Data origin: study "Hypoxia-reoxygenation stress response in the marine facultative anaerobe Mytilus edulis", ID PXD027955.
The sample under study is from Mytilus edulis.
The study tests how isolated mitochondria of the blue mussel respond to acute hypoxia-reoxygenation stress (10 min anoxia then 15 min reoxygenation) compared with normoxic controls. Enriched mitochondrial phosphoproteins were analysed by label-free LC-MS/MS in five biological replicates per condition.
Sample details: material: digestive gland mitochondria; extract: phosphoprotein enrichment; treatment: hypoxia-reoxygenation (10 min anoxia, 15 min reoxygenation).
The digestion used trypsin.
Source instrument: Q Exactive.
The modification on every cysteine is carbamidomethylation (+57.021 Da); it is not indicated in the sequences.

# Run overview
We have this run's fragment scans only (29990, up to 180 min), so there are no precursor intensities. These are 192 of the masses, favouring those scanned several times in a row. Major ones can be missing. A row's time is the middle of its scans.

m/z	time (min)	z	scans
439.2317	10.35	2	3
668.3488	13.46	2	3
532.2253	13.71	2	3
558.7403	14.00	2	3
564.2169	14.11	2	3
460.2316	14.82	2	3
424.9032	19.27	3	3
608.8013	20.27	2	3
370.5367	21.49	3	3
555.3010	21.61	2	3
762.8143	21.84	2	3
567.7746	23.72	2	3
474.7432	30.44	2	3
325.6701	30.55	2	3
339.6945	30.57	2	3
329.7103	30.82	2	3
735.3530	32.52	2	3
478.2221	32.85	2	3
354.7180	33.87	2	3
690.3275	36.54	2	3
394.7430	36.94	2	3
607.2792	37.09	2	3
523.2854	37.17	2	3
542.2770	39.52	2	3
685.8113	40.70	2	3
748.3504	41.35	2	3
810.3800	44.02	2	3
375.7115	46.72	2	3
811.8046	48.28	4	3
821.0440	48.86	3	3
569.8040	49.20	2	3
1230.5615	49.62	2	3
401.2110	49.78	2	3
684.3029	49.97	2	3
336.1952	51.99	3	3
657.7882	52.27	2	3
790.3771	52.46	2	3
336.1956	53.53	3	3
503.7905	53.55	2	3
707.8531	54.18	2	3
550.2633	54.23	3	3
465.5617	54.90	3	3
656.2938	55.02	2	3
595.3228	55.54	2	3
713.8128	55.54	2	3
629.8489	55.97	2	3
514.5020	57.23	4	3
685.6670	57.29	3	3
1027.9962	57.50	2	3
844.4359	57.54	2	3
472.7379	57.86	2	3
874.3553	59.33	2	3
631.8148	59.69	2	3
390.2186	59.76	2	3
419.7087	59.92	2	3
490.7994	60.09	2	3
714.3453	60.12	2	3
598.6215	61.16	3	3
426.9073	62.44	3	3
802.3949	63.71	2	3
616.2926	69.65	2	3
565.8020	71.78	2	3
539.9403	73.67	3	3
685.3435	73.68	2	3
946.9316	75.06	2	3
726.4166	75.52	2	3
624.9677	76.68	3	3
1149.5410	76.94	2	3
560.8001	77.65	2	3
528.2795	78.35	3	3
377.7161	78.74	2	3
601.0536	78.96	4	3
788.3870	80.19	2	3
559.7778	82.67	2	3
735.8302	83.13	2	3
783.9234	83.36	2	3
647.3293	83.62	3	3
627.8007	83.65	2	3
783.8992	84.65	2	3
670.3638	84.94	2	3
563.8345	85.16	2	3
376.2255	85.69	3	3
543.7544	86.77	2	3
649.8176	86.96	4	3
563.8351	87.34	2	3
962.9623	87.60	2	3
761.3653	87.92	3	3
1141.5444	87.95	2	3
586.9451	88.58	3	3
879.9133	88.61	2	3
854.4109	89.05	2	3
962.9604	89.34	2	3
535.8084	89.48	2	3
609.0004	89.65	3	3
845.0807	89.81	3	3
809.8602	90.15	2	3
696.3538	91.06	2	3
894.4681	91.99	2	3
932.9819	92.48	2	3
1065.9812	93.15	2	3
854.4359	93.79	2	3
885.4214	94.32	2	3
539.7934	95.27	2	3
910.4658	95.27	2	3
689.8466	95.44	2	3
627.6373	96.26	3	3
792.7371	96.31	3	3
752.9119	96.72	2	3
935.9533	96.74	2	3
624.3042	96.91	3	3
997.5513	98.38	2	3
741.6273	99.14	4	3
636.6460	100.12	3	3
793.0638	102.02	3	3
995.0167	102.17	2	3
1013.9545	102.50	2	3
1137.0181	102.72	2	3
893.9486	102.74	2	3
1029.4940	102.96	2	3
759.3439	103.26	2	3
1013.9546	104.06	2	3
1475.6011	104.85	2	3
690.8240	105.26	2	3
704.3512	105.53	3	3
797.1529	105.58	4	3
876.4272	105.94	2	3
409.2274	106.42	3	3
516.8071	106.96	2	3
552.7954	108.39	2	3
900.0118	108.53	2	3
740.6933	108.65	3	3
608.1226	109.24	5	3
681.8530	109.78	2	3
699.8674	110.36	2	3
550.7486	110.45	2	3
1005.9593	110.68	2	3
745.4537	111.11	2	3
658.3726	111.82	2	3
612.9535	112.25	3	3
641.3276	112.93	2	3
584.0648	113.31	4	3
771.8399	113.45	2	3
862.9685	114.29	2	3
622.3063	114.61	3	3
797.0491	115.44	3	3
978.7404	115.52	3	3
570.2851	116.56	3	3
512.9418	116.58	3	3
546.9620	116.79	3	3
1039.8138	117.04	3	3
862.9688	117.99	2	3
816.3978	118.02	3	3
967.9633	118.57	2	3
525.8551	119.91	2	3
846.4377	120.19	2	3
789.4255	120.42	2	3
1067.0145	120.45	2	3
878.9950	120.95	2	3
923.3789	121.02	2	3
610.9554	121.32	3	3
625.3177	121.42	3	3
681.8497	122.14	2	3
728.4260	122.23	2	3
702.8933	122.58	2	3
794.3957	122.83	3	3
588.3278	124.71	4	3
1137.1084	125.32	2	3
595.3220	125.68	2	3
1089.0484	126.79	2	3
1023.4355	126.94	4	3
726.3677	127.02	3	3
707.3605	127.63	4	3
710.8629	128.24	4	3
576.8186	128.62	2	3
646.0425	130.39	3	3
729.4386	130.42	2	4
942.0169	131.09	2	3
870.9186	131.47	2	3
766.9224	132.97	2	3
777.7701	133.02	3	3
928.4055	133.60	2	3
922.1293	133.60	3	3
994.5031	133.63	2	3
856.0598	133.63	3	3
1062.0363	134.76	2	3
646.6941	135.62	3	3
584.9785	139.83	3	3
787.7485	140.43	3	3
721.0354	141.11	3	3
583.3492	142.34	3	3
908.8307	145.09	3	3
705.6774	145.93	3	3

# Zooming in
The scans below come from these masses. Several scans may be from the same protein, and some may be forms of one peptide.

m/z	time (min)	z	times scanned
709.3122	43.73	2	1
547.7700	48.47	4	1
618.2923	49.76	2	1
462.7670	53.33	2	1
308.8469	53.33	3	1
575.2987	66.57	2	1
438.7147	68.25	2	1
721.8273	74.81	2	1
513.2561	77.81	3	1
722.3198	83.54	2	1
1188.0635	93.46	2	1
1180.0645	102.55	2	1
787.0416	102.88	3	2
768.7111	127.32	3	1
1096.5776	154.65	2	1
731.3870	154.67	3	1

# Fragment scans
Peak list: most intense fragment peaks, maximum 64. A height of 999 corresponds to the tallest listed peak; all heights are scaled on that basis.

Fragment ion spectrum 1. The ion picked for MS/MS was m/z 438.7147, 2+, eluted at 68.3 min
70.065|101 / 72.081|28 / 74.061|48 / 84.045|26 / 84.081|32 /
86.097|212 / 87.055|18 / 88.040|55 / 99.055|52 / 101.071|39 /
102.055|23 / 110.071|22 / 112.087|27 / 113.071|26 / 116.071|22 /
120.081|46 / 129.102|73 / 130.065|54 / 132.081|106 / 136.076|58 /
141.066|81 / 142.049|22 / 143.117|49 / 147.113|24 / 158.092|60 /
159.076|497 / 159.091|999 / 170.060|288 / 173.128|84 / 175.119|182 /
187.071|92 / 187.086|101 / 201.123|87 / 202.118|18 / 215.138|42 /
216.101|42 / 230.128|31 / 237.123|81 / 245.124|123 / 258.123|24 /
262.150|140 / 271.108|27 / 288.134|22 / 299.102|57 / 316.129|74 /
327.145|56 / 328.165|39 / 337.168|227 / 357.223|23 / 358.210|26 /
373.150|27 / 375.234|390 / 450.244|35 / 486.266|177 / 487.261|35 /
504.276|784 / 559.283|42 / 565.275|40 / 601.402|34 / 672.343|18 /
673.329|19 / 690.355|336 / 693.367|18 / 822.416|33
Plausible peptides: {"DAWEISR": "99%"}
From: Tyrosine-protein kinase (MEDL_6393, A0A8S3Q462)
Explained peaks: 84.05 [E-H2O immonium]; 86.10 [L/I immonium]; 88.04 [a1]; 102.06 [E immonium]; 112.09 [R-NH3 immonium]; 158.09 [y1-NH3]; 159.08 [a2]; 159.09 [W immonium]; 173.13 [int. IS-CO]; 175.12 [y1]; 187.07 [b2]; 201.12 [int. IS]; 230.13 [int. AW-CO]; 245.12 [y2-NH3]; 258.12 [int. AW]; 262.15 [y2]; 288.13 [int. WE-CO]; 316.13 [int. WE]; 337.17 [y5-NH3++]; 357.22 [y3-H2O]; 358.21 [y3-NH3]; 373.15 [b3]; 375.23 [y3]; 486.27 [y4-H2O]; 504.28 [y4]; 672.34 [y5-H2O]; 673.33 [y5-NH3]; 690.36 [y5]

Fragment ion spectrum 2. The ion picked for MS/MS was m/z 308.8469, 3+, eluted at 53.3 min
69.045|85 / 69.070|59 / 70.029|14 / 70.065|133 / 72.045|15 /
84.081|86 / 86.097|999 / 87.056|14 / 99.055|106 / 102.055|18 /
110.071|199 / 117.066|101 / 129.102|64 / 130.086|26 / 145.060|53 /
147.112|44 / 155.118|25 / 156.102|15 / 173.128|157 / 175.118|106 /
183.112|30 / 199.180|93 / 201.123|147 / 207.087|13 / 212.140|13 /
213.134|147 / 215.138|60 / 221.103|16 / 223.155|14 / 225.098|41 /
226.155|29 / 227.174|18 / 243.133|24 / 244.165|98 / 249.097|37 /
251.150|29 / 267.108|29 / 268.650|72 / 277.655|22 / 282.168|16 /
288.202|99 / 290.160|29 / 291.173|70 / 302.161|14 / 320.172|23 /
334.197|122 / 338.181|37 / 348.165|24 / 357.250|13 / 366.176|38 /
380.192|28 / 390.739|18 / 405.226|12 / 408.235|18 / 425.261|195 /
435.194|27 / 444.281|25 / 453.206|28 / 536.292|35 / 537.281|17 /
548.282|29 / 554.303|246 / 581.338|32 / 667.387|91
Plausible peptides: {"GSLLEHLR": "99%"}
From: Tyrosine-protein kinase (MEDL_6393, A0A8S3Q462)
Explained peaks: 86.10 [L/I immonium]; 102.06 [E immonium]; 110.07 [H immonium]; 117.07 [a2]; 145.06 [b2]; 173.13 [int. SL-CO]; 175.12 [y1]; 183.11 [int. SL-H2O]; 199.18 [int. LL-CO]; 201.12 [int. SL]; 213.13 [y3++]; 215.14 [int. LE-CO]; 223.16 [int. HL-CO]; 227.17 [int. LL]; 243.13 [int. LE]; 249.10 [int. EH-H2O]; 251.15 [int. HL]; 267.11 [int. EH]; 268.65 [y4-H2O++]; 277.66 [y4++]; 288.20 [y2]; 334.20 [y5++]; 380.19 [int. LEH]; 390.74 [y6++]; 408.24 [y3-NH3]; 425.26 [y3]; 536.29 [y4-H2O]; 537.28 [y4-NH3]; 554.30 [y4]; 667.39 [y5]

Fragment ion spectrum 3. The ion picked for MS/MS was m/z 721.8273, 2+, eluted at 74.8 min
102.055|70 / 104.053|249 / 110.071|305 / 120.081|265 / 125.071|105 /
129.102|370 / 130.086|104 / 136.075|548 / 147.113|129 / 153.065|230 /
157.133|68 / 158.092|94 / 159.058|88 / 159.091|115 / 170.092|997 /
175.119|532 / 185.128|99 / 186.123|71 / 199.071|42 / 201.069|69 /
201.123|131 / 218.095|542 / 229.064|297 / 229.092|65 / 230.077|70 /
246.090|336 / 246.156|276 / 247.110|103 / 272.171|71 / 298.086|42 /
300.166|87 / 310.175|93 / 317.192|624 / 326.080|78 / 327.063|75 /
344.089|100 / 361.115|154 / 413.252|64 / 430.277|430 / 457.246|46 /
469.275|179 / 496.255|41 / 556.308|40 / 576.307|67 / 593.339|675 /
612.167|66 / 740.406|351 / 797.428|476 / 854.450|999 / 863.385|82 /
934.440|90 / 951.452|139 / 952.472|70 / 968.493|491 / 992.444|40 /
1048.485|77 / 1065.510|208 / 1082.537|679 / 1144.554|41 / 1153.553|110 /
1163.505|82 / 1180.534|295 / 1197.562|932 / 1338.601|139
Plausible peptides: {"NMDNNGGFYIAAR": "99%"}
From: Tyrosine-protein kinase (MEDL_6393, A0A8S3Q462)
Explained peaks: 104.05 [M immonium]; 120.08 [F immonium]; 136.08 [Y immonium]; 157.13 [int. IA-CO]; 158.09 [y1-NH3]; 175.12 [y1]; 185.13 [int. IA]; 218.10 [a2]; 229.06 [b2-NH3]; 229.09 [int. NN]; 230.08 [int. DN]; 246.09 [b2]; 246.16 [y2]; 300.17 [y3-NH3]; 317.19 [y3]; 344.09 [b3-NH3]; 361.12 [b3]; 413.25 [y4-NH3]; 430.28 [y4]; 576.31 [y5-NH3]; 593.34 [y5]; 740.41 [y6]; 797.43 [y7]; 854.45 [y8]; 968.49 [y9]; 1065.51 [y10-NH3]; 1082.54 [y10]; 1180.53 [y11-NH3]; 1197.56 [y11]

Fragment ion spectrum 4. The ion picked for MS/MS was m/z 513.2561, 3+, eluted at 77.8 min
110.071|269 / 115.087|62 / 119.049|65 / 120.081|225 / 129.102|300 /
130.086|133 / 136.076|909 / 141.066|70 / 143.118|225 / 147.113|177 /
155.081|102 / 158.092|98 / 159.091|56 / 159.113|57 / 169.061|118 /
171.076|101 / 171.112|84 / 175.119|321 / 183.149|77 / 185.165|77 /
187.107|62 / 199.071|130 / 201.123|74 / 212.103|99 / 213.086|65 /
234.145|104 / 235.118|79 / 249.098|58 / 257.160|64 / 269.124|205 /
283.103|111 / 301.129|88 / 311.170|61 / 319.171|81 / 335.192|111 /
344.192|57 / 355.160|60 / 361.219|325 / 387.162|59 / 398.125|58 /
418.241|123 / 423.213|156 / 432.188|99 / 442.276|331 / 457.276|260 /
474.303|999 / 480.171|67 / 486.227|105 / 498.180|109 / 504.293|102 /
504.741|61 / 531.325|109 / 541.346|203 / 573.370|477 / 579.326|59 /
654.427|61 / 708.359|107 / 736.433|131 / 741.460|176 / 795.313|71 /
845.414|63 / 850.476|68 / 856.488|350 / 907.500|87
Plausible peptides: {"ESETSPGNYVLSVR": "99%"}
From: Tyrosine-protein kinase (MEDL_6393, A0A8S3Q462)
Explained peaks: 136.08 [Y immonium]; 158.09 [y1-NH3]; 175.12 [y1]; 199.07 [b2-H2O]; 257.16 [y2-NH3]; 269.12 [int. PGN]; 344.19 [y3-NH3]; 361.22 [y3]; 432.19 [int. PGNY]; 457.28 [y4-NH3]; 474.30 [y4]; 573.37 [y5]; 736.43 [y6]; 850.48 [y7]; 907.50 [y8]
Probable co-eluting peptide: AVDSLVPIGR, charge 2, m/z 513.80; its peaks: 171.11 [b2]; 442.28 [y4]; 541.35 [y5]; 654.43 [y6]; 741.46 [y7]; 856.49 [y8]

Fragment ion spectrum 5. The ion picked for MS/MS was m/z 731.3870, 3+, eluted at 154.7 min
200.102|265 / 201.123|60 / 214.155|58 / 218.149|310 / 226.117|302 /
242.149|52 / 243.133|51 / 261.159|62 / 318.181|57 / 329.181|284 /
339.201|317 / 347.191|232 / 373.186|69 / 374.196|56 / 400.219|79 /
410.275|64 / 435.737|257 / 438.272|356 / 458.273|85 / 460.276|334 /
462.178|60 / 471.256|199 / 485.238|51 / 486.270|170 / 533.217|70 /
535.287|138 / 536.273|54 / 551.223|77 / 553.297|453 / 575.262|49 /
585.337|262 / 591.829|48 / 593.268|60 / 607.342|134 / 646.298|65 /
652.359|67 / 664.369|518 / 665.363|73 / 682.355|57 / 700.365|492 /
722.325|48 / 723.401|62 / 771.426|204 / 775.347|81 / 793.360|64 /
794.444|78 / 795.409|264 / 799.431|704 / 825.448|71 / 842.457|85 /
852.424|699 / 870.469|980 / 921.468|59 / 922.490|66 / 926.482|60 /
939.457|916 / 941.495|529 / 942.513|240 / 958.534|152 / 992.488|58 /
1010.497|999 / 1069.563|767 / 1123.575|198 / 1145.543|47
Plausible peptides: {"FPQLVDVAAQIASGMGFLEAK": "98%"}
From: Tyrosine-protein kinase (MEDL_6393, A0A8S3Q462)
Explained peaks: 200.10 [int. AQ]; 201.12 [y2-NH3]; 214.16 [int. QL-CO]; 218.15 [y2]; 226.12 [int. PQ]; 242.15 [int. QL]; 243.13 [int. LE]; 261.16 [int. FL]; 318.18 [int. GFL]; 329.18 [y3-H2O]; 339.20 [int. PQL]; 347.19 [y3]; 373.19 [b3]; 400.22 [int. QIAS]; 438.27 [int. PQLV]; 458.27 [a4]; 460.28 [y4]; 486.27 [b4]; 553.30 [int. PQLVD]; 585.34 [b5]; 607.34 [y5]; 664.37 [y6]; 682.36 [b6-H2O]; 700.37 [b6]; 795.41 [y7]; 799.43 [b7]; 852.42 [y8]; 870.47 [b8]; 939.46 [y9]; 992.49 [y10-H2O]; 1010.50 [y10]; 1069.56 [b10]; 1123.58 [y11]

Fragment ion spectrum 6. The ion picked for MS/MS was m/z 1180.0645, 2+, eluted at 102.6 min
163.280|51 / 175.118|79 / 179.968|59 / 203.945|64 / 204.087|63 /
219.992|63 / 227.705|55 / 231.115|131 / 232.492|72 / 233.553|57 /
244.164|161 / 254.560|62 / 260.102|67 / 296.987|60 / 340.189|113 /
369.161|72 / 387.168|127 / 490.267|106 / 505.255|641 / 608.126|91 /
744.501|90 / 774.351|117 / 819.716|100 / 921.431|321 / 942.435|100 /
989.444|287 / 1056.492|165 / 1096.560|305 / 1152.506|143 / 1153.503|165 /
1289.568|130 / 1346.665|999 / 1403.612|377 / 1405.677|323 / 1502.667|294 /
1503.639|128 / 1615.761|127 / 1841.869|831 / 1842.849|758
Plausible peptides: {"VMSSLPELVNHYSQGPDGLCR": "99%"}
From: Tyrosine-protein kinase (MEDL_6393, A0A8S3Q462)
Explained peaks: 175.12 [y1]; 231.12 [b2]; 387.17 [b4-H2O]; 505.26 [y4]; 774.35 [y7]; 921.43 [y16++]; 989.44 [y9]; 1056.49 [y19-NH3++]; 1152.51 [y10]; 1153.50 [y10 M+1]; 1289.57 [y11]; 1403.61 [y12]; 1502.67 [y13]; 1615.76 [y14]; 1841.87 [y16]

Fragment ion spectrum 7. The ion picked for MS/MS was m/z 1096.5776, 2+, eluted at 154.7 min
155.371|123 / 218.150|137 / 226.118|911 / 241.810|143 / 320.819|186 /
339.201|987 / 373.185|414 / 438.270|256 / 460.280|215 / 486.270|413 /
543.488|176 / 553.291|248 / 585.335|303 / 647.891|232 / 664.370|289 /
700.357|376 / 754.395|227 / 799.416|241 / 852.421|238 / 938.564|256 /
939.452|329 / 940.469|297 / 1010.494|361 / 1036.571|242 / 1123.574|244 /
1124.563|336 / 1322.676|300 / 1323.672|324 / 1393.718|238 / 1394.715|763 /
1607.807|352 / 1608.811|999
The same neutral mass as scan 5, at another charge and at about the same time. Shared peaks include scan 5's b6, y2, y4, y6, y8, y9, y10 and y11.
Plausible peptides: {"FPQLVDVAAQIASGMGFLEAK": "99%"}
From: Tyrosine-protein kinase (MEDL_6393, A0A8S3Q462)
Explained peaks: 218.15 [y2]; 226.12 [int. PQ]; 339.20 [int. PQL]; 373.19 [b3]; 438.27 [int. PQLV]; 460.28 [y4]; 486.27 [b4]; 553.29 [y11-H2O++]; 585.34 [b5]; 664.37 [y6]; 700.36 [b6]; 852.42 [y8]; 939.45 [y9]; 1010.49 [y10]; 1123.57 [y11]; 1322.68 [y13]; 1323.67 [b13-NH3]; 1393.72 [y14]; 1607.81 [y16]

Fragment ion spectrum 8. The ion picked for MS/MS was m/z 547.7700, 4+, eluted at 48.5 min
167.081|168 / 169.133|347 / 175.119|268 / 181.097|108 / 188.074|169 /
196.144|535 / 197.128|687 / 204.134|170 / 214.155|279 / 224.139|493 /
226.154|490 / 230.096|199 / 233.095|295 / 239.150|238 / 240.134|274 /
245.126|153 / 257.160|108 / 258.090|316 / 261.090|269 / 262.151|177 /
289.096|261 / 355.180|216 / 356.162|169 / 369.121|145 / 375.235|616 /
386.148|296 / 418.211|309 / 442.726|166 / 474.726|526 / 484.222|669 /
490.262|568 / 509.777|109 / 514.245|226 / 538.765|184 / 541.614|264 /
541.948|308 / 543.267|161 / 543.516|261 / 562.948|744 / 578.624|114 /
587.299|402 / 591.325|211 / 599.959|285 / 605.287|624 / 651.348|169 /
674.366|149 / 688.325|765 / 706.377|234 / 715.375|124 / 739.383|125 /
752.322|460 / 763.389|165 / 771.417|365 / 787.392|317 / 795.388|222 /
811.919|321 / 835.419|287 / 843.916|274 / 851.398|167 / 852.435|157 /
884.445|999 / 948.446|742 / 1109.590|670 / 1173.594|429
Plausible peptides: {"QLMEPCQKPKPVM(+15.99)DDLSR": "99%"}
From: Tyrosine-protein kinase (MEDL_6393, A0A8S3Q462)
Explained peaks: 169.13 [int. PV-CO]; 175.12 [y1]; 197.13 [int. PV]; 214.16 [a2]; 224.14 [b2-H2O]; 226.15 [int. KP]; 230.10 [int. PC-CO]; 233.10 [int. ME-CO]; 245.13 [y2-NH3]; 257.16 [int. QK]; 258.09 [int. PC]; 261.09 [int. ME]; 262.15 [y2]; 289.10 [int. CQ]; 355.18 [b3-H2O]; 356.16 [b3-NH3]; 375.24 [y3]; 386.15 [int. PCQ]; 442.73 [y8-CH4SO++]; 474.73 [y8++]; 484.22 [b4-H2O]; 490.26 [y4]; 514.25 [int. PCQK]; 543.27 [p-H2O++++]; 543.52 [p-NH3++++]; 562.95 [y14+++]; 587.30 [y10++]; 605.29 [y5]; 651.35 [y11++]; 688.33 [y6-CH4SO]; 706.38 [y12-H2O++]; 715.38 [y12++]; 752.32 [y6]; 763.39 [y13-CH4SO++]; 787.39 [y7-CH4SO]; 795.39 [y13++]; 811.92 [y14-CH4SO++]; 843.92 [y14++]; 851.40 [y7]; 884.45 [y8-CH4SO]; 948.45 [y8]; 1109.59 [y10-CH4SO]; 1173.59 [y10]

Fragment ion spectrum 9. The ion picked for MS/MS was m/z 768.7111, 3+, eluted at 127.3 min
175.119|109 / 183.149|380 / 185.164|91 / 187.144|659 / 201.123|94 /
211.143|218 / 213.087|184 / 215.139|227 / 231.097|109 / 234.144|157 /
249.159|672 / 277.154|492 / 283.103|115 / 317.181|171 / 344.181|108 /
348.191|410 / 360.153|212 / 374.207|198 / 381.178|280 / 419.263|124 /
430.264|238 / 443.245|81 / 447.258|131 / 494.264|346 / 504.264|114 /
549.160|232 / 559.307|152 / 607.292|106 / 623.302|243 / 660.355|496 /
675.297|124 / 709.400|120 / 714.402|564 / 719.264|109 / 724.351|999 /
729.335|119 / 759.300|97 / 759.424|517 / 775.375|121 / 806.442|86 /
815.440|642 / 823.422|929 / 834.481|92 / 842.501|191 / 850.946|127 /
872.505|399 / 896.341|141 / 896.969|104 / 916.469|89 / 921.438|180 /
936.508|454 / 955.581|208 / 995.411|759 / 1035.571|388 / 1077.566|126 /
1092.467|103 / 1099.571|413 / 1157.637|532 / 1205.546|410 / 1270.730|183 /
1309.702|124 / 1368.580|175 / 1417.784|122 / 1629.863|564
Plausible peptides: {"LYAVCSDGEPIYIVTELM(+15.99)SK": "99%"}
From: Tyrosine-protein kinase (MEDL_6393, A0A8S3Q462)
Explained peaks: 183.15 [int. PI-CO]; 201.12 [int. VT]; 211.14 [int. PI]; 213.09 [int. TE-H2O]; 231.10 [int. TE]; 234.14 [y2]; 249.16 [a2]; 277.15 [b2]; 317.18 [y3-CH4SO]; 344.18 [int. TEL]; 348.19 [b3]; 374.21 [int. PIY]; 381.18 [y3]; 419.26 [a4]; 430.26 [y4-CH4SO]; 447.26 [b4]; 494.26 [y4]; 559.31 [y5-CH4SO]; 607.29 [b5]; 623.30 [y5]; 660.36 [y6-CH4SO]; 724.35 [y6]; 759.42 [y7-CH4SO]; 823.42 [y7]; 872.51 [y8-CH4SO]; 936.51 [y8]; 995.41 [b9]; 1035.57 [y9-CH4SO]; 1092.47 [b10]; 1099.57 [y9]; 1205.55 [b11]; 1309.70 [y11]

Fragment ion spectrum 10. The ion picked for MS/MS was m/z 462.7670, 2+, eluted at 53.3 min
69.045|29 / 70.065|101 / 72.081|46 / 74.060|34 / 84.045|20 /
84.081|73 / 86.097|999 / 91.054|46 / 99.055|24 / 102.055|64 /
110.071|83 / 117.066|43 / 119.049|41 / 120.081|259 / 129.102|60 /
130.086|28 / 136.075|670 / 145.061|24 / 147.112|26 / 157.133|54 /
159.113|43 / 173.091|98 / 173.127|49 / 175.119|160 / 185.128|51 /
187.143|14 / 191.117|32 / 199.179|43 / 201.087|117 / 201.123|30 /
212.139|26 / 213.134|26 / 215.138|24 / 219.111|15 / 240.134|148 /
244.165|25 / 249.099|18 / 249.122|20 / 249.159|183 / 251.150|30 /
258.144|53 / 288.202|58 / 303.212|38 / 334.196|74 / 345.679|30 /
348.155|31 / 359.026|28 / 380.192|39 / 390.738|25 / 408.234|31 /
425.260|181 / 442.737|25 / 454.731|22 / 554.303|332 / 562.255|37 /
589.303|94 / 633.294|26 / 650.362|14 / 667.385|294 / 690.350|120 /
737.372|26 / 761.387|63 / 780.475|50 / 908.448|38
The same neutral mass as scan 2, at another charge and at about the same time. Recurring here: scan 2's b2, y1, y2, y3, y4, y5, y5++ and y6++.
Plausible peptides: {"GSLLEHLR": "99%"}
From: Tyrosine-protein kinase (MEDL_6393, A0A8S3Q462)
Explained peaks: 84.05 [E-H2O immonium]; 86.10 [L/I immonium]; 102.06 [E immonium]; 110.07 [H immonium]; 117.07 [a2]; 145.06 [b2]; 173.13 [int. SL-CO]; 175.12 [y1]; 201.12 [int. SL]; 240.13 [b3-H2O]; 251.15 [int. HL]; 258.14 [b3]; 288.20 [y2]; 334.20 [y5++]; 380.19 [int. LEH]; 390.74 [y6++]; 408.23 [y3-NH3]; 425.26 [y3]; 554.30 [y4]; 650.36 [y5-NH3]; 667.39 [y5]; 780.48 [y6]

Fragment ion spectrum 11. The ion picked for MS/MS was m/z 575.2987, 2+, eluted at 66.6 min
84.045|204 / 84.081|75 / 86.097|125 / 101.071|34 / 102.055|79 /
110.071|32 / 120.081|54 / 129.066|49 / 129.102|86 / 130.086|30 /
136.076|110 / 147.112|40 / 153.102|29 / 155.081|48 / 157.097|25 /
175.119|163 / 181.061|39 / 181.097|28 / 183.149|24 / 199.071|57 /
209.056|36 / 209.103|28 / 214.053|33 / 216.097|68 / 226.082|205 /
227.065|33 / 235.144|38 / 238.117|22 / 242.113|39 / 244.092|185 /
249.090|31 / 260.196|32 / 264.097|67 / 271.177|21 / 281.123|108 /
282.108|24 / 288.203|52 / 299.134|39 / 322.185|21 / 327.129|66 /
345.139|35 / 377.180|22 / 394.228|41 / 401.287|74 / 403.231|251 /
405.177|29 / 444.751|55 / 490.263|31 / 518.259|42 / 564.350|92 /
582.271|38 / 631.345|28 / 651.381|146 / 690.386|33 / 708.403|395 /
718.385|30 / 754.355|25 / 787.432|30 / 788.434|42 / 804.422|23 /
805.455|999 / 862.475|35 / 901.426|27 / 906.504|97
Plausible peptides: {"ENTPGSYLIR": "99%"}
From: Tyrosine-protein kinase (MEDL_6393, A0A8S3Q462)
Explained peaks: 84.05 [E-H2O immonium]; 86.10 [L/I immonium]; 102.06 [a1]; 136.08 [Y immonium]; 155.08 [int. PG]; 175.12 [y1]; 216.10 [a2]; 226.08 [b2-H2O]; 227.07 [b2-NH3]; 242.11 [int. PGS]; 244.09 [b2]; 271.18 [y2-NH3]; 288.20 [y2]; 327.13 [b3-H2O]; 345.14 [b3]; 394.23 [y7-H2O++]; 401.29 [y3]; 403.23 [y7++]; 405.18 [int. PGSY]; 444.75 [y8-H2O++]; 518.26 [int. PGSYL]; 564.35 [y4]; 631.35 [int. PGSYLI]; 651.38 [y5]; 690.39 [y6-H2O]; 708.40 [y6]; 788.43 [y7-NH3]; 805.46 [y7]; 906.50 [y8]

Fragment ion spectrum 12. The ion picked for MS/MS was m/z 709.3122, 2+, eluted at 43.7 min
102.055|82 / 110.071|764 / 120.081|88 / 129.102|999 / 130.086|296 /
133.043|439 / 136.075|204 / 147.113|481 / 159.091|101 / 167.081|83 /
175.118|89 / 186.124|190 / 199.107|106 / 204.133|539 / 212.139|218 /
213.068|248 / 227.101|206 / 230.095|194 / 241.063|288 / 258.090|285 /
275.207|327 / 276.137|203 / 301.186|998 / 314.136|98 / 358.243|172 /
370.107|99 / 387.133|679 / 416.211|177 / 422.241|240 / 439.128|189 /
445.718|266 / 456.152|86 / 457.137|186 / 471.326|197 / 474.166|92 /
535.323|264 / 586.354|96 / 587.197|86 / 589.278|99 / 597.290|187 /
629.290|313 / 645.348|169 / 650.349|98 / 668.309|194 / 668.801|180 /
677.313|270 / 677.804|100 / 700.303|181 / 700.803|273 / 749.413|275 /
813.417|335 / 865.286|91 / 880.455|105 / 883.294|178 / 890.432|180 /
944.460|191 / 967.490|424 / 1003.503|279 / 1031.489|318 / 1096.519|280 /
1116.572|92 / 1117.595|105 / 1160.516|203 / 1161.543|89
Plausible peptides: {"CPESMYDIM(+15.99)KK": "99%"}
From: Tyrosine-protein kinase (MEDL_6393, A0A8S3Q462)
Explained peaks: 102.06 [E immonium]; 129.10 [y1-H2O]; 130.09 [y1-NH3]; 133.04 [a1]; 136.08 [Y immonium]; 147.11 [y1]; 230.10 [a2]; 258.09 [b2]; 275.21 [y2]; 314.14 [int. PES]; 358.24 [y3-CH4SO]; 387.13 [b3]; 422.24 [y3]; 456.15 [b4-H2O]; 471.33 [y4-CH4SO]; 474.17 [b4]; 535.32 [y4]; 586.35 [y5-CH4SO]; 587.20 [b5-H2O]; 629.29 [y10++]; 650.35 [y5]; 677.31 [p-CH4SO++]; 700.30 [p-H2O++]; 700.80 [p-NH3++]; 749.41 [y6-CH4SO]; 813.42 [y6]; 865.29 [b7-H2O]; 880.46 [y7-CH4SO]; 883.29 [b7]; 944.46 [y7]; 967.49 [y8-CH4SO]; 1031.49 [y8]; 1160.52 [y9]

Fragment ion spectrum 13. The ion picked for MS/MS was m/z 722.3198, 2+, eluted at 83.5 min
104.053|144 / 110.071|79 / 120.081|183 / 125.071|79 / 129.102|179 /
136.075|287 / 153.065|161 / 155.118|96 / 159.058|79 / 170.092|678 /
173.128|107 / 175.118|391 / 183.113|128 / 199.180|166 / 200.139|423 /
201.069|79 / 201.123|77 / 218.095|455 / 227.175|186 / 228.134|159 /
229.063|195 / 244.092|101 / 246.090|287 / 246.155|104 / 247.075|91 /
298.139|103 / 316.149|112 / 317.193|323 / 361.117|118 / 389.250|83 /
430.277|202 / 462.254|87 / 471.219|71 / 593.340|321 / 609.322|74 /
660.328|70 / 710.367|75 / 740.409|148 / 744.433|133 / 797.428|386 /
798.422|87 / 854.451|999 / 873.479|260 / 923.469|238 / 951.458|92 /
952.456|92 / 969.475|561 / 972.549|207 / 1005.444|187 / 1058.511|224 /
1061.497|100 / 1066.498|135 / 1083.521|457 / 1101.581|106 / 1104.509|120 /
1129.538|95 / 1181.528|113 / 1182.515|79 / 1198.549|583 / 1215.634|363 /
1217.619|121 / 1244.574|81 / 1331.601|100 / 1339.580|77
Relative to scan 3, the neutral mass is about 0.98 Da heavier. Recurring here: scan 3's y1, y2, y3, y4, y5, y6, y7 and y8. Moved by the same mass: that scan's y9 to 969.48, y10 to 1083.52, y11 to 1198.55.
Plausible peptides: {"NMDNN(+0.98)GGFYIAAR": "99%"}
From: Tyrosine-protein kinase (MEDL_6393, A0A8S3Q462)
Explained peaks: 104.05 [M immonium]; 120.08 [F immonium]; 136.08 [Y immonium]; 175.12 [y1]; 218.10 [a2]; 229.06 [b2-NH3]; 246.09 [b2]; 246.16 [y2]; 247.08 [int. MD]; 317.19 [y3]; 361.12 [b3]; 430.28 [y4]; 593.34 [y5]; 740.41 [y6]; 797.43 [y7]; 854.45 [y8]; 952.46 [y9-NH3]; 969.48 [y9]; 1066.50 [y10-NH3]; 1083.52 [y10]; 1181.53 [y11-NH3]; 1198.55 [y11]

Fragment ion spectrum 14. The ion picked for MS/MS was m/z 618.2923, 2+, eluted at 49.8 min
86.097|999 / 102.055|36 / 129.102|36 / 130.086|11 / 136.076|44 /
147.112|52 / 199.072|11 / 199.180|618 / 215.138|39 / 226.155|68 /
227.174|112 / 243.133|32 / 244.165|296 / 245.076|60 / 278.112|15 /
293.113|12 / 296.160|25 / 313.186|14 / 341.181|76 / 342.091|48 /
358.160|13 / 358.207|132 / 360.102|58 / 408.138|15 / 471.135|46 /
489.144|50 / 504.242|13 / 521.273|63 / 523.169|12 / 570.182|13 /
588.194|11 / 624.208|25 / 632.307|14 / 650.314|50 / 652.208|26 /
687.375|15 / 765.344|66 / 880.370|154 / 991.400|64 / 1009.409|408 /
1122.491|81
Plausible peptides: {"IIEDDEYNPK": "99%"}
From: Tyrosine-protein kinase (MEDL_6393, A0A8S3Q462)
Explained peaks: 86.10 [L/I immonium]; 102.06 [E immonium]; 129.10 [y1-H2O]; 130.09 [y1-NH3]; 136.08 [Y immonium]; 147.11 [y1]; 199.18 [a2]; 215.14 [int. IE-CO]; 226.16 [y2-H2O]; 227.17 [b2]; 243.13 [int. IE]; 244.17 [y2]; 245.08 [int. ED]; 278.11 [int. YN]; 293.11 [int. EY]; 341.18 [y3-NH3]; 342.09 [int. EDD-H2O]; 358.16 [int. IED]; 358.21 [y3]; 360.10 [int. EDD]; 408.14 [int. DEY]; 489.14 [int. EDDE]; 504.24 [y4-NH3]; 521.27 [y4]; 523.17 [int. DDEY]; 632.31 [y5-H2O]; 650.31 [y5]; 765.34 [y6]; 880.37 [y7]; 991.40 [y8-H2O]; 1009.41 [y8]; 1122.49 [y9]

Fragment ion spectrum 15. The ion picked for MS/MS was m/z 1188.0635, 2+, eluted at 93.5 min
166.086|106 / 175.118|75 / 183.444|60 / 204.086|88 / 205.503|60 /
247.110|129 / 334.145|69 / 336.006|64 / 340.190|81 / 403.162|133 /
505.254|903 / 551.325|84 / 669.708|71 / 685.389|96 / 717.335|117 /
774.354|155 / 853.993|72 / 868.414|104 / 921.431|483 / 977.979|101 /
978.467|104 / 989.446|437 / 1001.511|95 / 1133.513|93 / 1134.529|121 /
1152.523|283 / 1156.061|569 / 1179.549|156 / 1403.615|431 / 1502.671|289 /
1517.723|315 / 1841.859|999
Against scan 6, this peptide measures about 16.00 Da heavier. Shared peaks include scan 6's y4, y7, y9, y10, y12, y13, y16 and y16++. Shifted by that mass: scan 6's b2 to 247.11.
Plausible peptides: {"VM(+15.99)SSLPELVNHYSQGPDGLCR": "99%"}
From: Tyrosine-protein kinase (MEDL_6393, A0A8S3Q462)
Explained peaks: 175.12 [y1]; 247.11 [b2]; 334.15 [b3]; 403.16 [b4-H2O]; 505.25 [y4]; 717.34 [y6]; 774.35 [y7]; 921.43 [y16++]; 977.98 [y17++]; 989.45 [y9]; 1152.52 [y10]; 1156.06 [p-CH4SO++]; 1179.55 [p-NH3++]; 1403.62 [y12]; 1502.67 [y13]; 1841.86 [y16]

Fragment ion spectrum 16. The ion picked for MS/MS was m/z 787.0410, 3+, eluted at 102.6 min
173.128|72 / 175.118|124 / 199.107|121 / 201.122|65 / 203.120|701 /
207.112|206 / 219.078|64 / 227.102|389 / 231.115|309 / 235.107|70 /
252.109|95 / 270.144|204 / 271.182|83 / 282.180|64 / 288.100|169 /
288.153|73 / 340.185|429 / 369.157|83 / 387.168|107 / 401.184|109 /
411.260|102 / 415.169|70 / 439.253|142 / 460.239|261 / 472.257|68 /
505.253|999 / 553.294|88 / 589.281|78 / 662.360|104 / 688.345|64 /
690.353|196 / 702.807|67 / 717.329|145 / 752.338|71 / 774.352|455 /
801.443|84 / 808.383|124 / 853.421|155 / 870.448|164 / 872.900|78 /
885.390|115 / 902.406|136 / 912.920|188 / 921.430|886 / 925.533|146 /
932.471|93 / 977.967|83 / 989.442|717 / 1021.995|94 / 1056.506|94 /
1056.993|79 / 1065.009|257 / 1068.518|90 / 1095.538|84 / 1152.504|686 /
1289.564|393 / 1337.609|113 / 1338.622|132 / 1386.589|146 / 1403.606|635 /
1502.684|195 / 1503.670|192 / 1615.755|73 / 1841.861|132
Same neutral mass as scan 6, at another charge and at about the same time. Shared peaks include scan 6's y9, y10, y11, y12, y13, y14, y16 and y16++.
Plausible peptides: {"VMSSLPELVNHYSQGPDGLCR": "99%"}
From: Tyrosine-protein kinase (MEDL_6393, A0A8S3Q462)
Explained peaks: 173.13 [int. SL-CO]; 175.12 [y1]; 199.11 [int. PE-CO]; 201.12 [int. SL]; 203.12 [a2]; 219.08 [int. MS]; 227.10 [int. PE]; 231.12 [b2]; 252.11 [int. NH]; 270.14 [int. SSL-H2O]; 288.15 [int. SSL]; 340.19 [int. LPE]; 387.17 [b4-H2O]; 415.17 [int. NHY]; 439.25 [int. PELV]; 505.25 [y4]; 553.29 [int. PELVN]; 690.35 [int. PELVNH]; 717.33 [y6]; 774.35 [y7]; 808.38 [y14++]; 872.90 [y15++]; 885.39 [y8-NH3]; 902.41 [y8]; 912.92 [y16-NH3++]; 921.43 [y16++]; 977.97 [y17++]; 989.44 [y9]; 1065.01 [y19++]; 1152.50 [y10]; 1289.56 [y11]; 1386.59 [y12-NH3]; 1403.61 [y12]; 1502.68 [y13]; 1615.76 [y14]; 1841.86 [y16]

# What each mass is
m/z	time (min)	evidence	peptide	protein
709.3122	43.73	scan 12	CPESMYDIM(+15.99)KK	Tyrosine-protein kinase (A0A8S3Q462)
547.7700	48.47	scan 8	QLMEPCQKPKPVM(+15.99)DDLSR	Tyrosine-protein kinase (A0A8S3Q462)
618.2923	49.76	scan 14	IIEDDEYNPK	Tyrosine-protein kinase (A0A8S3Q462)
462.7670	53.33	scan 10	GSLLEHLR	Tyrosine-protein kinase (A0A8S3Q462)
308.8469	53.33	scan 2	GSLLEHLR	Tyrosine-protein kinase (A0A8S3Q462)
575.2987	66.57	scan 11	ENTPGSYLIR	Tyrosine-protein kinase (A0A8S3Q462)
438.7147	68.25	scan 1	DAWEISR	Tyrosine-protein kinase (A0A8S3Q462)
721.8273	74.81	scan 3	NMDNNGGFYIAAR	Tyrosine-protein kinase (A0A8S3Q462)
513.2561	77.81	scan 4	ESETSPGNYVLSVR	Tyrosine-protein kinase (A0A8S3Q462)
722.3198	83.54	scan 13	NMDNN(+0.98)GGFYIAAR	Tyrosine-protein kinase (A0A8S3Q462)
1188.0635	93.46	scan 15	VM(+15.99)SSLPELVNHYSQGPDGLCR	Tyrosine-protein kinase (A0A8S3Q462)
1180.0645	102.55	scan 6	VMSSLPELVNHYSQGPDGLCR	Tyrosine-protein kinase (A0A8S3Q462)
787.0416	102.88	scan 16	VMSSLPELVNHYSQGPDGLCR	Tyrosine-protein kinase (A0A8S3Q462)
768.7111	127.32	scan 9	LYAVCSDGEPIYIVTELM(+15.99)SK	Tyrosine-protein kinase (A0A8S3Q462)
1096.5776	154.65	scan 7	FPQLVDVAAQIASGMGFLEAK	Tyrosine-protein kinase (A0A8S3Q462)
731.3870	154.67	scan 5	FPQLVDVAAQIASGMGFLEAK	Tyrosine-protein kinase (A0A8S3Q462)

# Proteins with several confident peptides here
- Scans 1, 2, 3, 4, 5, 6, 7, 8, 9, 10, 11, 12, 13, 14, 15 and 16: 11 peptides of Tyrosine-protein kinase (MEDL_6393, A0A8S3Q462). These scans cover residues 153-176, 193-205, 207-245, 249-255, 316-343, 352-372, 402-411 and 479-489 of its 525 residues.